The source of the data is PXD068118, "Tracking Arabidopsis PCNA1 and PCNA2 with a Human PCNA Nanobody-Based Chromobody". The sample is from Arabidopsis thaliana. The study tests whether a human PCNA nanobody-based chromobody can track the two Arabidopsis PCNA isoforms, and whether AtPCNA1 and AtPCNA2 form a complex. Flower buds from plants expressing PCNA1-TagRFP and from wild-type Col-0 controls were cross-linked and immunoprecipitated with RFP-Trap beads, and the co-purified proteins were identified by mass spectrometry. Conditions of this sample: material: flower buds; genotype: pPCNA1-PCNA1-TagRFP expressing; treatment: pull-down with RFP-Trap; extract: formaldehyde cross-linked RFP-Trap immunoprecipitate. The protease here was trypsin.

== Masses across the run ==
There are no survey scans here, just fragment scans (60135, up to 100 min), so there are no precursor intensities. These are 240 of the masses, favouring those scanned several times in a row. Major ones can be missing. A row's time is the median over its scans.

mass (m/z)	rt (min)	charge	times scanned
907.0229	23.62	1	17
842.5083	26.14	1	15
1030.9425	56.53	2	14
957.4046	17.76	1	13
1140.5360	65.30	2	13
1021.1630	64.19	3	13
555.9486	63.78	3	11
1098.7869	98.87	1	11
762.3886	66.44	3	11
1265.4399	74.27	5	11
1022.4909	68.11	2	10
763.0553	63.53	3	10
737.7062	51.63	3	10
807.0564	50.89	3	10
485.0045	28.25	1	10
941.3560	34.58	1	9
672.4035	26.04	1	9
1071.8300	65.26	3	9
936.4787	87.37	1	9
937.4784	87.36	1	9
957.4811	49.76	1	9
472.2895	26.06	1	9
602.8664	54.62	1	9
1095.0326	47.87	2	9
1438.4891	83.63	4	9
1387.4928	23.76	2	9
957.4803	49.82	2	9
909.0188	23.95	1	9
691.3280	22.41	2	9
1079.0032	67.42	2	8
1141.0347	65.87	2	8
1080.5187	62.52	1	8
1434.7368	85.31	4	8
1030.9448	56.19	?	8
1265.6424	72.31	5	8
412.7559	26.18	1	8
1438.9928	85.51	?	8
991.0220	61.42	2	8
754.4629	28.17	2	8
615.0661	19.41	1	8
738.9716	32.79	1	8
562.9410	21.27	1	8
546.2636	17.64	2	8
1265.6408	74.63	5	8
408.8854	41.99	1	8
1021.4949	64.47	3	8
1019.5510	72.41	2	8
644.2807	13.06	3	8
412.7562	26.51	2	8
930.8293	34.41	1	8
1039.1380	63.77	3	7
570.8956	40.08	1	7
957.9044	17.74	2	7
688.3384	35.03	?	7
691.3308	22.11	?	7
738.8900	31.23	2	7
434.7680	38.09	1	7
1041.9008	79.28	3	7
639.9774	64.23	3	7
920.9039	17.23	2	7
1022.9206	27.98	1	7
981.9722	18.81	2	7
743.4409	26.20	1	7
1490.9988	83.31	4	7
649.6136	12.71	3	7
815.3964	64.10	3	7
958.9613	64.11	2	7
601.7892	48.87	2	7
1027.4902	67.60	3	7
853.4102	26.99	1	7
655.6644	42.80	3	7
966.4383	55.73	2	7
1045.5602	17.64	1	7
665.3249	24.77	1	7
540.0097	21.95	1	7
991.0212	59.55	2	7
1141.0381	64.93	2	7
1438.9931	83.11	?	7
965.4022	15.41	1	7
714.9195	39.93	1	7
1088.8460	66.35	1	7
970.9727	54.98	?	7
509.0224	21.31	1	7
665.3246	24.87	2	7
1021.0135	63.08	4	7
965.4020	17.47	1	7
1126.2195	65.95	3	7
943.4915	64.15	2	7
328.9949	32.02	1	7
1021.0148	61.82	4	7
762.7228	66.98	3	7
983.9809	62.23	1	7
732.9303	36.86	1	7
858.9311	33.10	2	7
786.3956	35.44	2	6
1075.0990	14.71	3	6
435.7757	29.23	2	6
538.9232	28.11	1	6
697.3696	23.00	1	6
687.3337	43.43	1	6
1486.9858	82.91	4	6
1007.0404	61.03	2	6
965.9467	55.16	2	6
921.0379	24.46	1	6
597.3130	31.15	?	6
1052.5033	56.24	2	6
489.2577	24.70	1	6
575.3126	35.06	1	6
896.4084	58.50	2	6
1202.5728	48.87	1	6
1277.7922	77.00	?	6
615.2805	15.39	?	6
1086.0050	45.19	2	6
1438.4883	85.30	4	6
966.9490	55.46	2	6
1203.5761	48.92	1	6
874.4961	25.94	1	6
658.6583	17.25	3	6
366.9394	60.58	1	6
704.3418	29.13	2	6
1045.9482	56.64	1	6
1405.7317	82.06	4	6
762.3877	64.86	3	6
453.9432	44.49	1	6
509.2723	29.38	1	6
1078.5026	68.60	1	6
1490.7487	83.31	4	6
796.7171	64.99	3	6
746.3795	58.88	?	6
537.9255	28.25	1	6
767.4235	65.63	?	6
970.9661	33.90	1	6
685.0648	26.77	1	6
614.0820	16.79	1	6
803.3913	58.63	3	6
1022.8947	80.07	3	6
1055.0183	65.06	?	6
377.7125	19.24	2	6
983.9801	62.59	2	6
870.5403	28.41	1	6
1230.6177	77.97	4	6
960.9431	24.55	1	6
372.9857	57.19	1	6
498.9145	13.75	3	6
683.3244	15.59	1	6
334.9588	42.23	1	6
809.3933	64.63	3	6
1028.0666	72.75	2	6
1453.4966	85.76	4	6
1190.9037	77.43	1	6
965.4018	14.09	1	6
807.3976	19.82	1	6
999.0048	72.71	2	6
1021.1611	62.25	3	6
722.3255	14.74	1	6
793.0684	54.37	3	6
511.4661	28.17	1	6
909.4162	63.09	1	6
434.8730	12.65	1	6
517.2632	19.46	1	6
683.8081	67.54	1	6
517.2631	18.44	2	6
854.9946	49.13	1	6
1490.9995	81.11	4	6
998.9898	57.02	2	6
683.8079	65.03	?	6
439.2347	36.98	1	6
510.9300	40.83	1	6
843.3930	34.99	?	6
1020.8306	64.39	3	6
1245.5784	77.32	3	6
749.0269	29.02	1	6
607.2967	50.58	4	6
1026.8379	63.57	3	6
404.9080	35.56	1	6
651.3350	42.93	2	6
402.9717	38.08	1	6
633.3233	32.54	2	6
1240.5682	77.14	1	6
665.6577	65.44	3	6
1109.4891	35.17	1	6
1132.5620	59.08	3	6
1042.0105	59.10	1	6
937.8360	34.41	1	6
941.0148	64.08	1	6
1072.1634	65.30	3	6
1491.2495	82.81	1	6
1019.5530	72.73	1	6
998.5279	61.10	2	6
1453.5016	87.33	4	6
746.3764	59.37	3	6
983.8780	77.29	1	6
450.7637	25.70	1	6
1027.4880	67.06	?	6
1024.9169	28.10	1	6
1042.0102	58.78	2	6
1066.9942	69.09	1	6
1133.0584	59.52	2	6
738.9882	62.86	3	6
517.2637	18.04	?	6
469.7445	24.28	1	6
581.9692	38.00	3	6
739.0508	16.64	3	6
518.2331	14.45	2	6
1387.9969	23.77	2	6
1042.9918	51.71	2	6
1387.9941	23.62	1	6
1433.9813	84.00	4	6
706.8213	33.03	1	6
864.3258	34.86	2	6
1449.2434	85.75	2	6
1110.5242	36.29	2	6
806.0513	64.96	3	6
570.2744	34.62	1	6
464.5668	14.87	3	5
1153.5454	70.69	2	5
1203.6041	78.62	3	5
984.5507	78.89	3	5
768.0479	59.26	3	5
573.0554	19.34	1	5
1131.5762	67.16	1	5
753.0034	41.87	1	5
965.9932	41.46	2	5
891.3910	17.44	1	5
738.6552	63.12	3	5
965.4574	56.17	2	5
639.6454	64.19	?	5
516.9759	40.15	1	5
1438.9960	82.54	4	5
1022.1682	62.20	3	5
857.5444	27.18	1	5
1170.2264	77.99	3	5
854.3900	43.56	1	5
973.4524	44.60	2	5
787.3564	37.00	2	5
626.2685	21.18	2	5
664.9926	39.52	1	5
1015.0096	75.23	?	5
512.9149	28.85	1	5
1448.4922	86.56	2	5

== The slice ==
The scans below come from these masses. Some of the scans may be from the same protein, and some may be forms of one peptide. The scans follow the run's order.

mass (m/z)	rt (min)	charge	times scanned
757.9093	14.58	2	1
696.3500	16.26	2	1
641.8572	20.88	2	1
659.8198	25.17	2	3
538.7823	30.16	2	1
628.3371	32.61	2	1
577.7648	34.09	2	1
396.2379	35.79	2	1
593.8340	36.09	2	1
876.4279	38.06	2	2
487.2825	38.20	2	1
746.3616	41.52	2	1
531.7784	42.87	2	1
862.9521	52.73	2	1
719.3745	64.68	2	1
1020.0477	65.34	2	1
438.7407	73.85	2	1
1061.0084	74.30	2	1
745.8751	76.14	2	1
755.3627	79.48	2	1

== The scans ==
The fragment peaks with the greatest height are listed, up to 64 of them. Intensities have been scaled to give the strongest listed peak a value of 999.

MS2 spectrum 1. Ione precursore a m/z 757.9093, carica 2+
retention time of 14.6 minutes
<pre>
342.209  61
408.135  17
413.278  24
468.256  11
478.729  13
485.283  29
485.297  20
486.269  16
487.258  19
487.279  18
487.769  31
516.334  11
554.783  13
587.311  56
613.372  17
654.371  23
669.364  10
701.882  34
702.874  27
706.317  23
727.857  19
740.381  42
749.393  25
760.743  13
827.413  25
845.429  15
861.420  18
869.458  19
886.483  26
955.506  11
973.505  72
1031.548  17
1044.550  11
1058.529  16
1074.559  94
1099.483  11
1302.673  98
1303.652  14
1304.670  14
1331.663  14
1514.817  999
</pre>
Best candidate: IVEVTSESGKPVNR, probability 99%
Source protein: hypothetical protein (AT9943_LOCUS18402, A0A7G2F7C9)
Labelled peaks:
precursor 1514.817
y12 1302.673
y10 1074.559
y9 973.505
b3 342.209
y11++ 587.311
b7-H2O 740.381
y4 485.283
y8 886.483
b8-H2O 827.413
precursor-NH3++ 749.393
y8-NH3 869.458
y9++ 487.258
y5 613.372
b8 845.429
y4-NH3 468.256
y9-H2O 955.506

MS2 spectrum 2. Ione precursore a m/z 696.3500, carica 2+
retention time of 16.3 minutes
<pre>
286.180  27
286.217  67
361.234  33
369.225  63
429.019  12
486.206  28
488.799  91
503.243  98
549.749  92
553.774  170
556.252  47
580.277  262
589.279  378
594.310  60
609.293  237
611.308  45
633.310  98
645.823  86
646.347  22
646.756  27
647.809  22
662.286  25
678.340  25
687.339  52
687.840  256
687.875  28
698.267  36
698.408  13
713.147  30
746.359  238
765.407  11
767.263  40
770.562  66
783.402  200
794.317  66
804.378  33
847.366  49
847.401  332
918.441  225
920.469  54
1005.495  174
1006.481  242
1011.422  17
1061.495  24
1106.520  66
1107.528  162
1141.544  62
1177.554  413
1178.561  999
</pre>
Best candidate: TIATSATHYN(+0.98)GVR, probability 90%
Source protein: Alpha-xylosidase 1 (XYL1, Q9S7Y7)
Labelled peaks:
y11 1177.554
y11++ 589.279
y7 847.401
y11-H2O++ 580.277
precursor-NH3++ 687.840
y6 746.359
y5 609.293
y8 918.441
b8 783.402
y10++ 553.774
y9++ 503.243
y12++ 645.823
y10 1106.520
precursor-H2O++ 687.339
b3 286.180
b10 1061.495
b7 646.347

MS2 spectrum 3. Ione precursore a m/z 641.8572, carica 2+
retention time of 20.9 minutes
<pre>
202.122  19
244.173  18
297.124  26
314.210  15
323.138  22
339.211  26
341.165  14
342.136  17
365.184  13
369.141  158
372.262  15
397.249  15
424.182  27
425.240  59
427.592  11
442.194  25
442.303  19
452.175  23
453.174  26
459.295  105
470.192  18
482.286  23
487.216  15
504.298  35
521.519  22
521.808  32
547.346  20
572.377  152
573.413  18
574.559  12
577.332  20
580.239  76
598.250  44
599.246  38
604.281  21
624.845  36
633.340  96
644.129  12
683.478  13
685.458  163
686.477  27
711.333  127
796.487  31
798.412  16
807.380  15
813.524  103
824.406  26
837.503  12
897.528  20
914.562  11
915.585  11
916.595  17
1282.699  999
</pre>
Best candidate: (-17.03)-QEQTQILSKPK, probability 99%
Source protein: Pentatricopeptide repeat-containing protein At5g46580, chloroplastic (At5g46580, Q9LS25)
Labelled peaks:
precursor 1282.699
y6 685.458
b3 369.141
y5 572.377
b6 711.333
y4 459.295
y7 813.524
precursor-NH3++ 633.340
b5-H2O 580.239
b5 598.250
y9++ 521.808
y7-NH3 796.487
b7 824.406
a4 442.194
b4-H2O 452.175
y10-H2O++ 577.332
y8-NH3 897.528
int. ILSK 442.303
b4 470.192
y3 372.262
int. EQTQ 487.216
b7-NH3 807.380
int. ILS 314.210
y8 914.562

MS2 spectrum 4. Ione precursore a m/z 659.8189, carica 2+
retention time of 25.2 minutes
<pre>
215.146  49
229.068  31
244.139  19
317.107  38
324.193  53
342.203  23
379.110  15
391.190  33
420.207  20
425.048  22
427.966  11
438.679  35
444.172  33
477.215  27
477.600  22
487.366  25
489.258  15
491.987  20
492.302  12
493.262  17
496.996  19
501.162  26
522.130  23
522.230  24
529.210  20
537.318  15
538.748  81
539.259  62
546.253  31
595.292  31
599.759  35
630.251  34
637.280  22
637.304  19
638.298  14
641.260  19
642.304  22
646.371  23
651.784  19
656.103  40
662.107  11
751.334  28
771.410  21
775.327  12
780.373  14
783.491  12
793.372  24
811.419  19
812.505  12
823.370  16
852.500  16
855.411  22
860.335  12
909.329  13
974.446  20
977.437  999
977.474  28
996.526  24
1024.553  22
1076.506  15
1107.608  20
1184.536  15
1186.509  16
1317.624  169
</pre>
Best candidate: EIVPEN(+0.98)PNSYR, probability 80% / EIVPENPN(+0.98)SYR, probability 5%
The fragments leave the site open.
Source protein: Large ribosomal subunit protein bL27c (RPL27, Q9FLN4)
Labelled peaks (first sequence):
y8 977.437
y9++ 538.748
y4 539.259
b3-H2O 324.193
y10++ 595.292
y6 751.334
y4-NH3 522.230
b3 342.203
y9 1076.506
b7 780.373

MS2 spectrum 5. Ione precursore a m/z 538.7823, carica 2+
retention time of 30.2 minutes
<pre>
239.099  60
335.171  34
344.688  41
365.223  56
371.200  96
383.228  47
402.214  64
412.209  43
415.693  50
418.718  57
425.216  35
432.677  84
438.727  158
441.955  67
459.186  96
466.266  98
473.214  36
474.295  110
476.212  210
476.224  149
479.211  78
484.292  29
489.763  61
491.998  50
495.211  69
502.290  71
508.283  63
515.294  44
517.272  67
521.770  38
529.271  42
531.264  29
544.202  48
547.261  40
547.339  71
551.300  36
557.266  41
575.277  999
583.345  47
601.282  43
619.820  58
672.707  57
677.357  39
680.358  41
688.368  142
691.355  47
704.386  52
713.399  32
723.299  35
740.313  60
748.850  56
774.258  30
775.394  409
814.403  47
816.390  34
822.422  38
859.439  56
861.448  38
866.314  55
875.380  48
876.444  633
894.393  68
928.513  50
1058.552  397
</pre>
Best candidate: SLTSLVN(+0.98)GER, probability 90%
Source protein: Small ribosomal subunit protein mS78 (rPPR3a) (At1g55890, Q9LG23)
Labelled peaks:
y5 575.277
y8 876.444
y7 775.394
y4 476.212
y8++ 438.727
y6 688.368
a5 474.295
y4-NH3 459.186
b5 502.290
b6-H2O 583.345
y6++ 344.688
y5-H2O 557.266

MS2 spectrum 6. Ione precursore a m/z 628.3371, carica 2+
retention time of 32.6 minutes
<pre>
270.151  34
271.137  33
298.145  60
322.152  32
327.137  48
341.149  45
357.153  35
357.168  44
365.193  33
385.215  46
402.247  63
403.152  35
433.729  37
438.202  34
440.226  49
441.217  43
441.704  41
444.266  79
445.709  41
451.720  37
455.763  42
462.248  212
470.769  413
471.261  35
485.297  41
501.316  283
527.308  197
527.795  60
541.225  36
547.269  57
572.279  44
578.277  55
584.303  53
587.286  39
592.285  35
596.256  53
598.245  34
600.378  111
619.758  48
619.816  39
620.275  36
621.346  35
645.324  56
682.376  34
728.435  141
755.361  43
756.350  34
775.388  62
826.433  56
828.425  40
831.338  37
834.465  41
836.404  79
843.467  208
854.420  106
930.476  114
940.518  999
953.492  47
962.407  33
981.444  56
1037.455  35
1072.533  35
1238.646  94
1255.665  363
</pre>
Best candidate: N(+0.98)SLPDQVVVQR, probability 98%
Source protein: Eukaryotic translation initiation factor 6-2 (EIF6-2, Q9M060)
Labelled peaks:
y8 940.518
y8++ 470.769
precursor 1255.665
y4 501.316
y8-NH3++ 462.248
y7 843.467
y9++ 527.308
y6 728.435
y5 600.378
b8 854.420
b8-H2O 836.404
y3 402.247
b3-H2O 298.145
y7-NH3 826.433
b9 953.492
y3-NH3 385.215
b7 755.361
precursor-NH3++ 619.816

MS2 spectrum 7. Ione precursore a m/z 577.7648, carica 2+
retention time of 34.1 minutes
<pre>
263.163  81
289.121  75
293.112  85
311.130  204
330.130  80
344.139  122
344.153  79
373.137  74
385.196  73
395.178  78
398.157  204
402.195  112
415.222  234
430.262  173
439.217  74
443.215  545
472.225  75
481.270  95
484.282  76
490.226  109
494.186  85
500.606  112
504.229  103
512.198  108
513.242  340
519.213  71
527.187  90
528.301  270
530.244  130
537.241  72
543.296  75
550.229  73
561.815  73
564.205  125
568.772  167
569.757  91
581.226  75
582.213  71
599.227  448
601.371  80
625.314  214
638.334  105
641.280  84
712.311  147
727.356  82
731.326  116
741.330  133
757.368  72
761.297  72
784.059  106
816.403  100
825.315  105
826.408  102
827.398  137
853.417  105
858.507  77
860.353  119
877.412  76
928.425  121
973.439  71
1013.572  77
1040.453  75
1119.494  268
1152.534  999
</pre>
Best candidate: IDDVISNSEY, probability 99%
Source protein: T-complex protein 1 subunit epsilon (CCT5, O04450)
Labelled peaks:
b4 443.215
y5 599.227
b6-H2O 625.314
y3 398.157
y6 712.311
b3 344.139
int. ISNS 402.195
y4 512.198
b8-H2O 826.408
y2-H2O 293.112
y4-H2O 494.186
int. DDV 330.130
y5-H2O 581.226
b7 757.368
y5-NH3 582.213
b9 973.439

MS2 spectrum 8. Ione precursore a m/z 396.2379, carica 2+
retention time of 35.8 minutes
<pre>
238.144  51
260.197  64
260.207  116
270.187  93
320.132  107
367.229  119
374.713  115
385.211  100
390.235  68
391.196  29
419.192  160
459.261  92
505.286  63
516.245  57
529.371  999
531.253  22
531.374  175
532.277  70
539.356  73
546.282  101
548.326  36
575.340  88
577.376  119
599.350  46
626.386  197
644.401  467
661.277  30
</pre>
Best candidate: FN(+0.98)GVILK, probability 98%
Source protein: Large ribosomal subunit protein eL18y (RPL18B, P42791)
Labelled peaks:
y5 529.371
y6 644.401
b4 419.192
int. N(+0.98)GVI 385.211
b5 532.277
y2 260.197
a4 391.196

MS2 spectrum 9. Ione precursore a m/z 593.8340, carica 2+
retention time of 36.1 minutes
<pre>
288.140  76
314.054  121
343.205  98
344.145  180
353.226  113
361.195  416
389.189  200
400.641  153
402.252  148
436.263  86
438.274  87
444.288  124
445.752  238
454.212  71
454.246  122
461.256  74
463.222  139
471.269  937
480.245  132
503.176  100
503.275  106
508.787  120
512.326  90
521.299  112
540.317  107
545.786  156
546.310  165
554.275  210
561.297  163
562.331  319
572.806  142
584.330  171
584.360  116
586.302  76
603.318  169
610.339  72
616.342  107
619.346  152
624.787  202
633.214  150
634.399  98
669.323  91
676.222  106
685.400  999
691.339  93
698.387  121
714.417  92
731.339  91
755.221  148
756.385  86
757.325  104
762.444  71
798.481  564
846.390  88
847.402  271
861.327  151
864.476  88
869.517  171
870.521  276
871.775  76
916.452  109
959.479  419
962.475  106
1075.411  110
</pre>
Best candidate: LGM(+15.99)ALTIPQAR, probability 99%
Source protein: Small ribosomal subunit protein uS4c (rps4, P56799)
Labelled peaks:
y6 685.400
y4 471.269
y7 798.481
b4 389.189
y8 869.517
b6 603.318
y4-NH3 454.246
b7-H2O 698.387
y9++ 508.787
y5 584.360
y6++ 343.205
b5-CH4SO 438.274

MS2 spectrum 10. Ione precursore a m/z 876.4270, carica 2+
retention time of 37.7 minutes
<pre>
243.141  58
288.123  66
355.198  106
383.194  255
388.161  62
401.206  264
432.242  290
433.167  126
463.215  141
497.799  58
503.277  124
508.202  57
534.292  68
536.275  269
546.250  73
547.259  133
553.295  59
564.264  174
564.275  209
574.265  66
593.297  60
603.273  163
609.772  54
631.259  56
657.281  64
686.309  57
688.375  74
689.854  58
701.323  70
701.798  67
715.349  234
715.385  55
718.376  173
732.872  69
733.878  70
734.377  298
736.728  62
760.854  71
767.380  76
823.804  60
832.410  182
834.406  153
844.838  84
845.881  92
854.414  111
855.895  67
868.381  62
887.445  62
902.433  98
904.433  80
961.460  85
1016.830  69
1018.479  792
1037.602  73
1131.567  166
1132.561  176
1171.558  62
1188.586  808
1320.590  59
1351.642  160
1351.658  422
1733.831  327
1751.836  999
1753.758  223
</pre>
Best candidate: EASLYGLGENSQAN(+0.98)GIK, probability 95%
Source protein: Alpha-xylosidase 1 (XYL1, Q9S7Y7)
Labelled peaks:
precursor 1751.836
y12 1188.586
y10 1018.479
b7 734.377
y4 432.242
a5 536.275
b4 401.206
b4-H2O 383.194
y8 832.410
y11 isotope 1132.561
b5 564.264
y7 718.376
y11 1131.567
b6-H2O 603.273
y13 1351.642
y5 503.277
b9-H2O 902.433
y9 961.460
y15-H2O++ 767.380
b5-H2O 546.250
y14++ 732.872
b3 288.123
y12-NH3 1171.558
b13 1320.590

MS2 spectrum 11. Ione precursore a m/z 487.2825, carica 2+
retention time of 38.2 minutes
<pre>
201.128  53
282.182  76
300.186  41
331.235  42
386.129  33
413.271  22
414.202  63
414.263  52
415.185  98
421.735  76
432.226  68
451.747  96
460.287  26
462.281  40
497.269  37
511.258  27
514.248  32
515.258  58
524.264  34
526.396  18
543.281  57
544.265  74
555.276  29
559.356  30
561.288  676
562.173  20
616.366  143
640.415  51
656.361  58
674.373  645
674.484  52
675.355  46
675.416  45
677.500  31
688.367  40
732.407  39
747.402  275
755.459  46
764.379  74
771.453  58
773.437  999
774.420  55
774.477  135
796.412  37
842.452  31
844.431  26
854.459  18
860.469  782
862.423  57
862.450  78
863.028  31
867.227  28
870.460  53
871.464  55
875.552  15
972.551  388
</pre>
Best candidate: ISVLN(+0.98)DALK, probability 95%
Source protein: Small ribosomal subunit protein uS8z/uS8w (RPS15AA, P42798)
Labelled peaks:
y7 773.437
y8 860.469
y5 561.288
y6 674.373
b3-H2O 282.182
y8-H2O++ 421.735
y5-NH3 544.265
y6-H2O 656.361
y5-H2O 543.281
y3 331.235
b3 300.186
y8-H2O 842.452
b4 413.271

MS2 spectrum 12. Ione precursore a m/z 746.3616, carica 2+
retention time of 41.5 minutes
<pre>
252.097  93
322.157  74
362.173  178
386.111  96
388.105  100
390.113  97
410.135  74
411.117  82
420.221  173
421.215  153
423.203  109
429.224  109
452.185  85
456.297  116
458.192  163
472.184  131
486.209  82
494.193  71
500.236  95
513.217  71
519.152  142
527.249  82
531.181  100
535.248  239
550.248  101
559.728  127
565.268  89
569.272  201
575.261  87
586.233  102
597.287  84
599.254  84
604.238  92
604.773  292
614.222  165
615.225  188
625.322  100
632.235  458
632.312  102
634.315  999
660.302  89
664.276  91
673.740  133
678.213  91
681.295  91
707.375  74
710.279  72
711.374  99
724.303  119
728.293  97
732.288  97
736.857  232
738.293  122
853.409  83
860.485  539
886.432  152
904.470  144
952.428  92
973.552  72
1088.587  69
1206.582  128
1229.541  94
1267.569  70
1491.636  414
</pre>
Best candidate: ENC(+57.02)DLIIVDTSGR, probability 99%
Source protein: Signal recognition particle subunit SRP54 3 (SRP-54C, P49967) (or a close relative)
Labelled peaks:
y6 634.315
y8 860.485
b5 632.235
y5 535.248
y4 420.221
b5-H2O 614.222
b4 519.152
b6-NH3 728.293
b3-H2O 386.111
a5 604.238
y10 1088.587

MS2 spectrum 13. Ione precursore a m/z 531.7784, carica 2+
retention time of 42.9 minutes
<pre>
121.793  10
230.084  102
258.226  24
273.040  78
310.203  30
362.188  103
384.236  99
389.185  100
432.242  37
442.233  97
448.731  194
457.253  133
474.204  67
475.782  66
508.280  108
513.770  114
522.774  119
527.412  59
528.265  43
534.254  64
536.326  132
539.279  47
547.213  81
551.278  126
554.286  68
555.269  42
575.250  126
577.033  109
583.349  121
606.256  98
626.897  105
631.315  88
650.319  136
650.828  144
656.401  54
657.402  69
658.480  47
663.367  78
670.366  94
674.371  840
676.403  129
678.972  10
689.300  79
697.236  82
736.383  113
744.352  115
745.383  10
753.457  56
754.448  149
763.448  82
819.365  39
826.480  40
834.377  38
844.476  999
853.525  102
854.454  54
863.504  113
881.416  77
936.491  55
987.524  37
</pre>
Best candidate: not identified

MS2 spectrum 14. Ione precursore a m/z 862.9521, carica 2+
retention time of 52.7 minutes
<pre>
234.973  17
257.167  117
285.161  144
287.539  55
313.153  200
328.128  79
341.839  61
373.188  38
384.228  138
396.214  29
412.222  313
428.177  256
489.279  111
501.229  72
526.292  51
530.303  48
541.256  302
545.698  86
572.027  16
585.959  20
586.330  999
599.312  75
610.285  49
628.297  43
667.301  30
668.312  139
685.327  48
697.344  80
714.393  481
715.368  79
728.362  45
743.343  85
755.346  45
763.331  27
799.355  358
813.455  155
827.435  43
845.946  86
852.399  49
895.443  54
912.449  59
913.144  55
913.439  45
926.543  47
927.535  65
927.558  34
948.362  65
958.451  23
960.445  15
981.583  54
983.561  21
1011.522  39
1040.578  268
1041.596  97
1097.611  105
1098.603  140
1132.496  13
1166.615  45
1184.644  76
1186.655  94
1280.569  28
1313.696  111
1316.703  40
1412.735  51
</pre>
Best candidate: unidentified

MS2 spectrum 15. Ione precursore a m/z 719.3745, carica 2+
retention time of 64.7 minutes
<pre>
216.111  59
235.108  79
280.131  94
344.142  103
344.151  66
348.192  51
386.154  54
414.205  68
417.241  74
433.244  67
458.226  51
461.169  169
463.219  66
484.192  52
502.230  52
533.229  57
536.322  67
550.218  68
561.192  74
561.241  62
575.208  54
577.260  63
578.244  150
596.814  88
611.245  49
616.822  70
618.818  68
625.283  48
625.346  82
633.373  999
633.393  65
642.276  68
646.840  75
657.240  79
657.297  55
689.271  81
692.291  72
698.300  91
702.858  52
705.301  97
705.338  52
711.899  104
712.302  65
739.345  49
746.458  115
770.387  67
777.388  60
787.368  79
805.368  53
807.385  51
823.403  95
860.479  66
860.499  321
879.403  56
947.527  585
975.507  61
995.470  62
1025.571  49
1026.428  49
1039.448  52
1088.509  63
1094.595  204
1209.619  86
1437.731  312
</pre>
Best candidate: VEDFSNLPLTFR, probability 99%
Source protein: Radical SAM superfamily protein (At2g39670, F4IVY6)
Labelled peaks:
y5 633.373
y8 947.527
y7 860.499
precursor 1437.731
y9 1094.595
b5 578.244
y6 746.458
b3 344.142
y10-NH3++ 596.814
y10 1209.619
int. FS 235.108
b7-H2O 787.368
b6 692.291
y4 536.322
b7 805.368

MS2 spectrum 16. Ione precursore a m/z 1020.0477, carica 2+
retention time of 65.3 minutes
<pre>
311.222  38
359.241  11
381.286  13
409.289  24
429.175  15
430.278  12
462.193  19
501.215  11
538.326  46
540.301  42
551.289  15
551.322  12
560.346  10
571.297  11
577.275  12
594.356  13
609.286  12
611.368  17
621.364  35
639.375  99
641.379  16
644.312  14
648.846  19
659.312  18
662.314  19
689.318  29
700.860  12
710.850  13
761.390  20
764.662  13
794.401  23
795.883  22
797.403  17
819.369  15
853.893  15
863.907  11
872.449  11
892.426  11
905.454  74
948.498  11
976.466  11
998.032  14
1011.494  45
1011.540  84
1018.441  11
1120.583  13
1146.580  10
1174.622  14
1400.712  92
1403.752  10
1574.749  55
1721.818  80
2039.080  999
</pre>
Best candidate: VPVLETPEGPIFESNAIAR, probability 90%
Source protein: Probable elongation factor 1-gamma 2 (At1g57720, Q9FVT2)
Labelled peaks:
precursor 2039.080
b6 639.375
y13 1400.712
precursor-NH3++ 1011.540
b5 538.326
b6-H2O 621.364
b4 409.289
y11 1174.622
a4 381.286
y4 430.278
y13++ 700.860
y3 359.241
y16++ 872.449

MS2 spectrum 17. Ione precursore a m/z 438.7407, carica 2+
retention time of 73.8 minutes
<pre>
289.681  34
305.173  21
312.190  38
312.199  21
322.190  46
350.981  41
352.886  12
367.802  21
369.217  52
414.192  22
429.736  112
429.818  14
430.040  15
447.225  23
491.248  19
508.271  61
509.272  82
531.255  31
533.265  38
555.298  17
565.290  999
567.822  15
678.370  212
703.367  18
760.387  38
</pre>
Best candidate: no peptide assigned

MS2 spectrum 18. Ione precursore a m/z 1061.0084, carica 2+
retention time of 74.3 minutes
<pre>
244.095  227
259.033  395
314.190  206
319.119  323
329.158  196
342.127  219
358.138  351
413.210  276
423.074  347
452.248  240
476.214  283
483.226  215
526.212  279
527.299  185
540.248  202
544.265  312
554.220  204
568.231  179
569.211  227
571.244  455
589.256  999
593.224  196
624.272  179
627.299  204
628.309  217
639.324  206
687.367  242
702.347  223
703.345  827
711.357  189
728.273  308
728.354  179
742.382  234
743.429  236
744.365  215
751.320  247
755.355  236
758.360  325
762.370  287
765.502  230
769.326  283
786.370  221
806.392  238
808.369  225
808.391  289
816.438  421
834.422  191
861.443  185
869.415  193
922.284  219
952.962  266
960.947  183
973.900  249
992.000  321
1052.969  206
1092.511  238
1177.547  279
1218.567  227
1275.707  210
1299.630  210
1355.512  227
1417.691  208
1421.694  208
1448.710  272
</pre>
Best candidate: EDNNLSLVEYELINVGGDQ, probability 90%
Source protein: Uncharacterized protein At4g28440 (At4g28440, O49453)
Labelled peaks:
y6 589.256
y6-H2O 571.244
y4-H2O 358.138
y3 319.119
b7-NH3 769.326
b10 1177.547
y13 1448.710
y2-H2O 244.095
b5-NH3 569.211
y11-H2O 1218.567
y7 702.347
b7 786.370
b5-H2O 568.231

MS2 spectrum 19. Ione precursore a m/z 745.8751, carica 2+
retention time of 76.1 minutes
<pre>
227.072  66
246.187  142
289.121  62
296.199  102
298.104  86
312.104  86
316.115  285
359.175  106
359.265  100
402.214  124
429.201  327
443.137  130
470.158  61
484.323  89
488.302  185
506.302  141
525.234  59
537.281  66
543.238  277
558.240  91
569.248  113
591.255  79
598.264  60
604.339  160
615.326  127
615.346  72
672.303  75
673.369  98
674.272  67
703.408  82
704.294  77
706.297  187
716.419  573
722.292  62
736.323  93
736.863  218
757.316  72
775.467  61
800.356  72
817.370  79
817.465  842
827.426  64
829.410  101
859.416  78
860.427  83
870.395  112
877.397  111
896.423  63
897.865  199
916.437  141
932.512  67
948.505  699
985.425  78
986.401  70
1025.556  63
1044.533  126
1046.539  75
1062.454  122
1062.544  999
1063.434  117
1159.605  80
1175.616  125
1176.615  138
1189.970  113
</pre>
Best candidate: (+42.01)-SDALNMTLDEIVK, probability 99%
Source protein: THO complex subunit 4C (ALY3, Q94EH8)
Labelled peaks:
y9 1062.544
y7 817.465
y8 948.505
y6 716.419
b4 429.201
b3 316.115
b5 543.238
precursor-H2O++ 736.863
y4 488.302
y10 isotope 1176.615
y11-NH3++ 615.326
y9-H2O 1044.533
y10 1175.616
b8-H2O 870.395
int. LNM 359.175
y3 359.265
b3-H2O 298.104
b9-H2O 985.425
b7-H2O 757.316
b9-NH3 986.401
b6 674.272
b5-H2O 525.234

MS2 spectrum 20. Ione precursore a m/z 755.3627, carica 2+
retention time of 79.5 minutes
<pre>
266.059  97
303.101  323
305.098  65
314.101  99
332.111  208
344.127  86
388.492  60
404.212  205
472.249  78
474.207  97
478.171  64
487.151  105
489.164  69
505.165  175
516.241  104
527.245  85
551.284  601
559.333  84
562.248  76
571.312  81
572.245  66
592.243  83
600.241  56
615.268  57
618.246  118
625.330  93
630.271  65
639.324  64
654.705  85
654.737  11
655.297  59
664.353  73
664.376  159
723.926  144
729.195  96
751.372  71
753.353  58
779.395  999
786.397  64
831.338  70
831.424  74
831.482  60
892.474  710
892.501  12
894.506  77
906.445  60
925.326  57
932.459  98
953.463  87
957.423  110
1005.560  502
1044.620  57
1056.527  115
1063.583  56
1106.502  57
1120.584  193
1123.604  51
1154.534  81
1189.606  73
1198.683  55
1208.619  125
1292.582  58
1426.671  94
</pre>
Best candidate: (+42.01)-MESDLIDLFEGAK, probability 99%
Source protein: Transcription elongation factor TFIIS (TFIIS, Q9ZVH8)
Labelled peaks:
y7 779.395
y8 892.474
y5 551.284
y9 1005.560
b2 303.101
int. ESD 332.111
y4 404.212
y10 1120.584
b4 505.165
y6 664.376
b5 618.246
b4-H2O 487.151
int. ESD-H2O 314.101
y11-H2O 1189.606
b11 1292.582
b9 1106.502
b5-H2O 600.241

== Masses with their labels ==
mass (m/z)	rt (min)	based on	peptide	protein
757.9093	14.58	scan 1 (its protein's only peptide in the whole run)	IVEVTSESGKPVNR	hypothetical protein (A0A7G2F7C9) (rests on one peptide)
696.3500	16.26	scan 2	TIATSATHYN(+0.98)GVR	XYL1
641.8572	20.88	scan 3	(-17.03)-QEQTQILSKPK	At5g46580
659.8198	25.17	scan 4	EIVPEN(+0.98)PNSYR (site uncertain)	RPL27
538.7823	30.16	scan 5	SLTSLVN(+0.98)GER	At1g55890
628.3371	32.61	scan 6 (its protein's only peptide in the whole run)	N(+0.98)SLPDQVVVQR	EIF6-2 (rests on one peptide)
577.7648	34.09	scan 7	IDDVISNSEY	CCT5
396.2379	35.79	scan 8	FN(+0.98)GVILK	RPL18B
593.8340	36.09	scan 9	LGM(+15.99)ALTIPQAR	rps4
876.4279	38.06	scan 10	EASLYGLGENSQAN(+0.98)GIK	XYL1
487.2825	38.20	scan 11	ISVLN(+0.98)DALK	RPS15AA
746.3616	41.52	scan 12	ENC(+57.02)DLIIVDTSGR	SRP-54C (or a close relative)
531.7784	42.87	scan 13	unassigned	-
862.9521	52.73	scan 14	unassigned	-
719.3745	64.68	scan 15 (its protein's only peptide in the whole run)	VEDFSNLPLTFR	Radical SAM superfamily protein (F4IVY6) (rests on one peptide)
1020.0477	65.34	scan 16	VPVLETPEGPIFESNAIAR	At1g57720
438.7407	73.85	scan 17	unassigned	-
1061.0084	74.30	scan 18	EDNNLSLVEYELINVGGDQ	At4g28440
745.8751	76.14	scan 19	(+42.01)-SDALNMTLDEIVK	ALY3
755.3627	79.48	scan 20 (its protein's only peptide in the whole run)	(+42.01)-MESDLIDLFEGAK	TFIIS (rests on one peptide)

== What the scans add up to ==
- Scans 2 and 10: 2 peptides of Alpha-xylosidase 1 (XYL1, Q9S7Y7). These scans cover residues 174-190 and 502-514 of its 915 residues.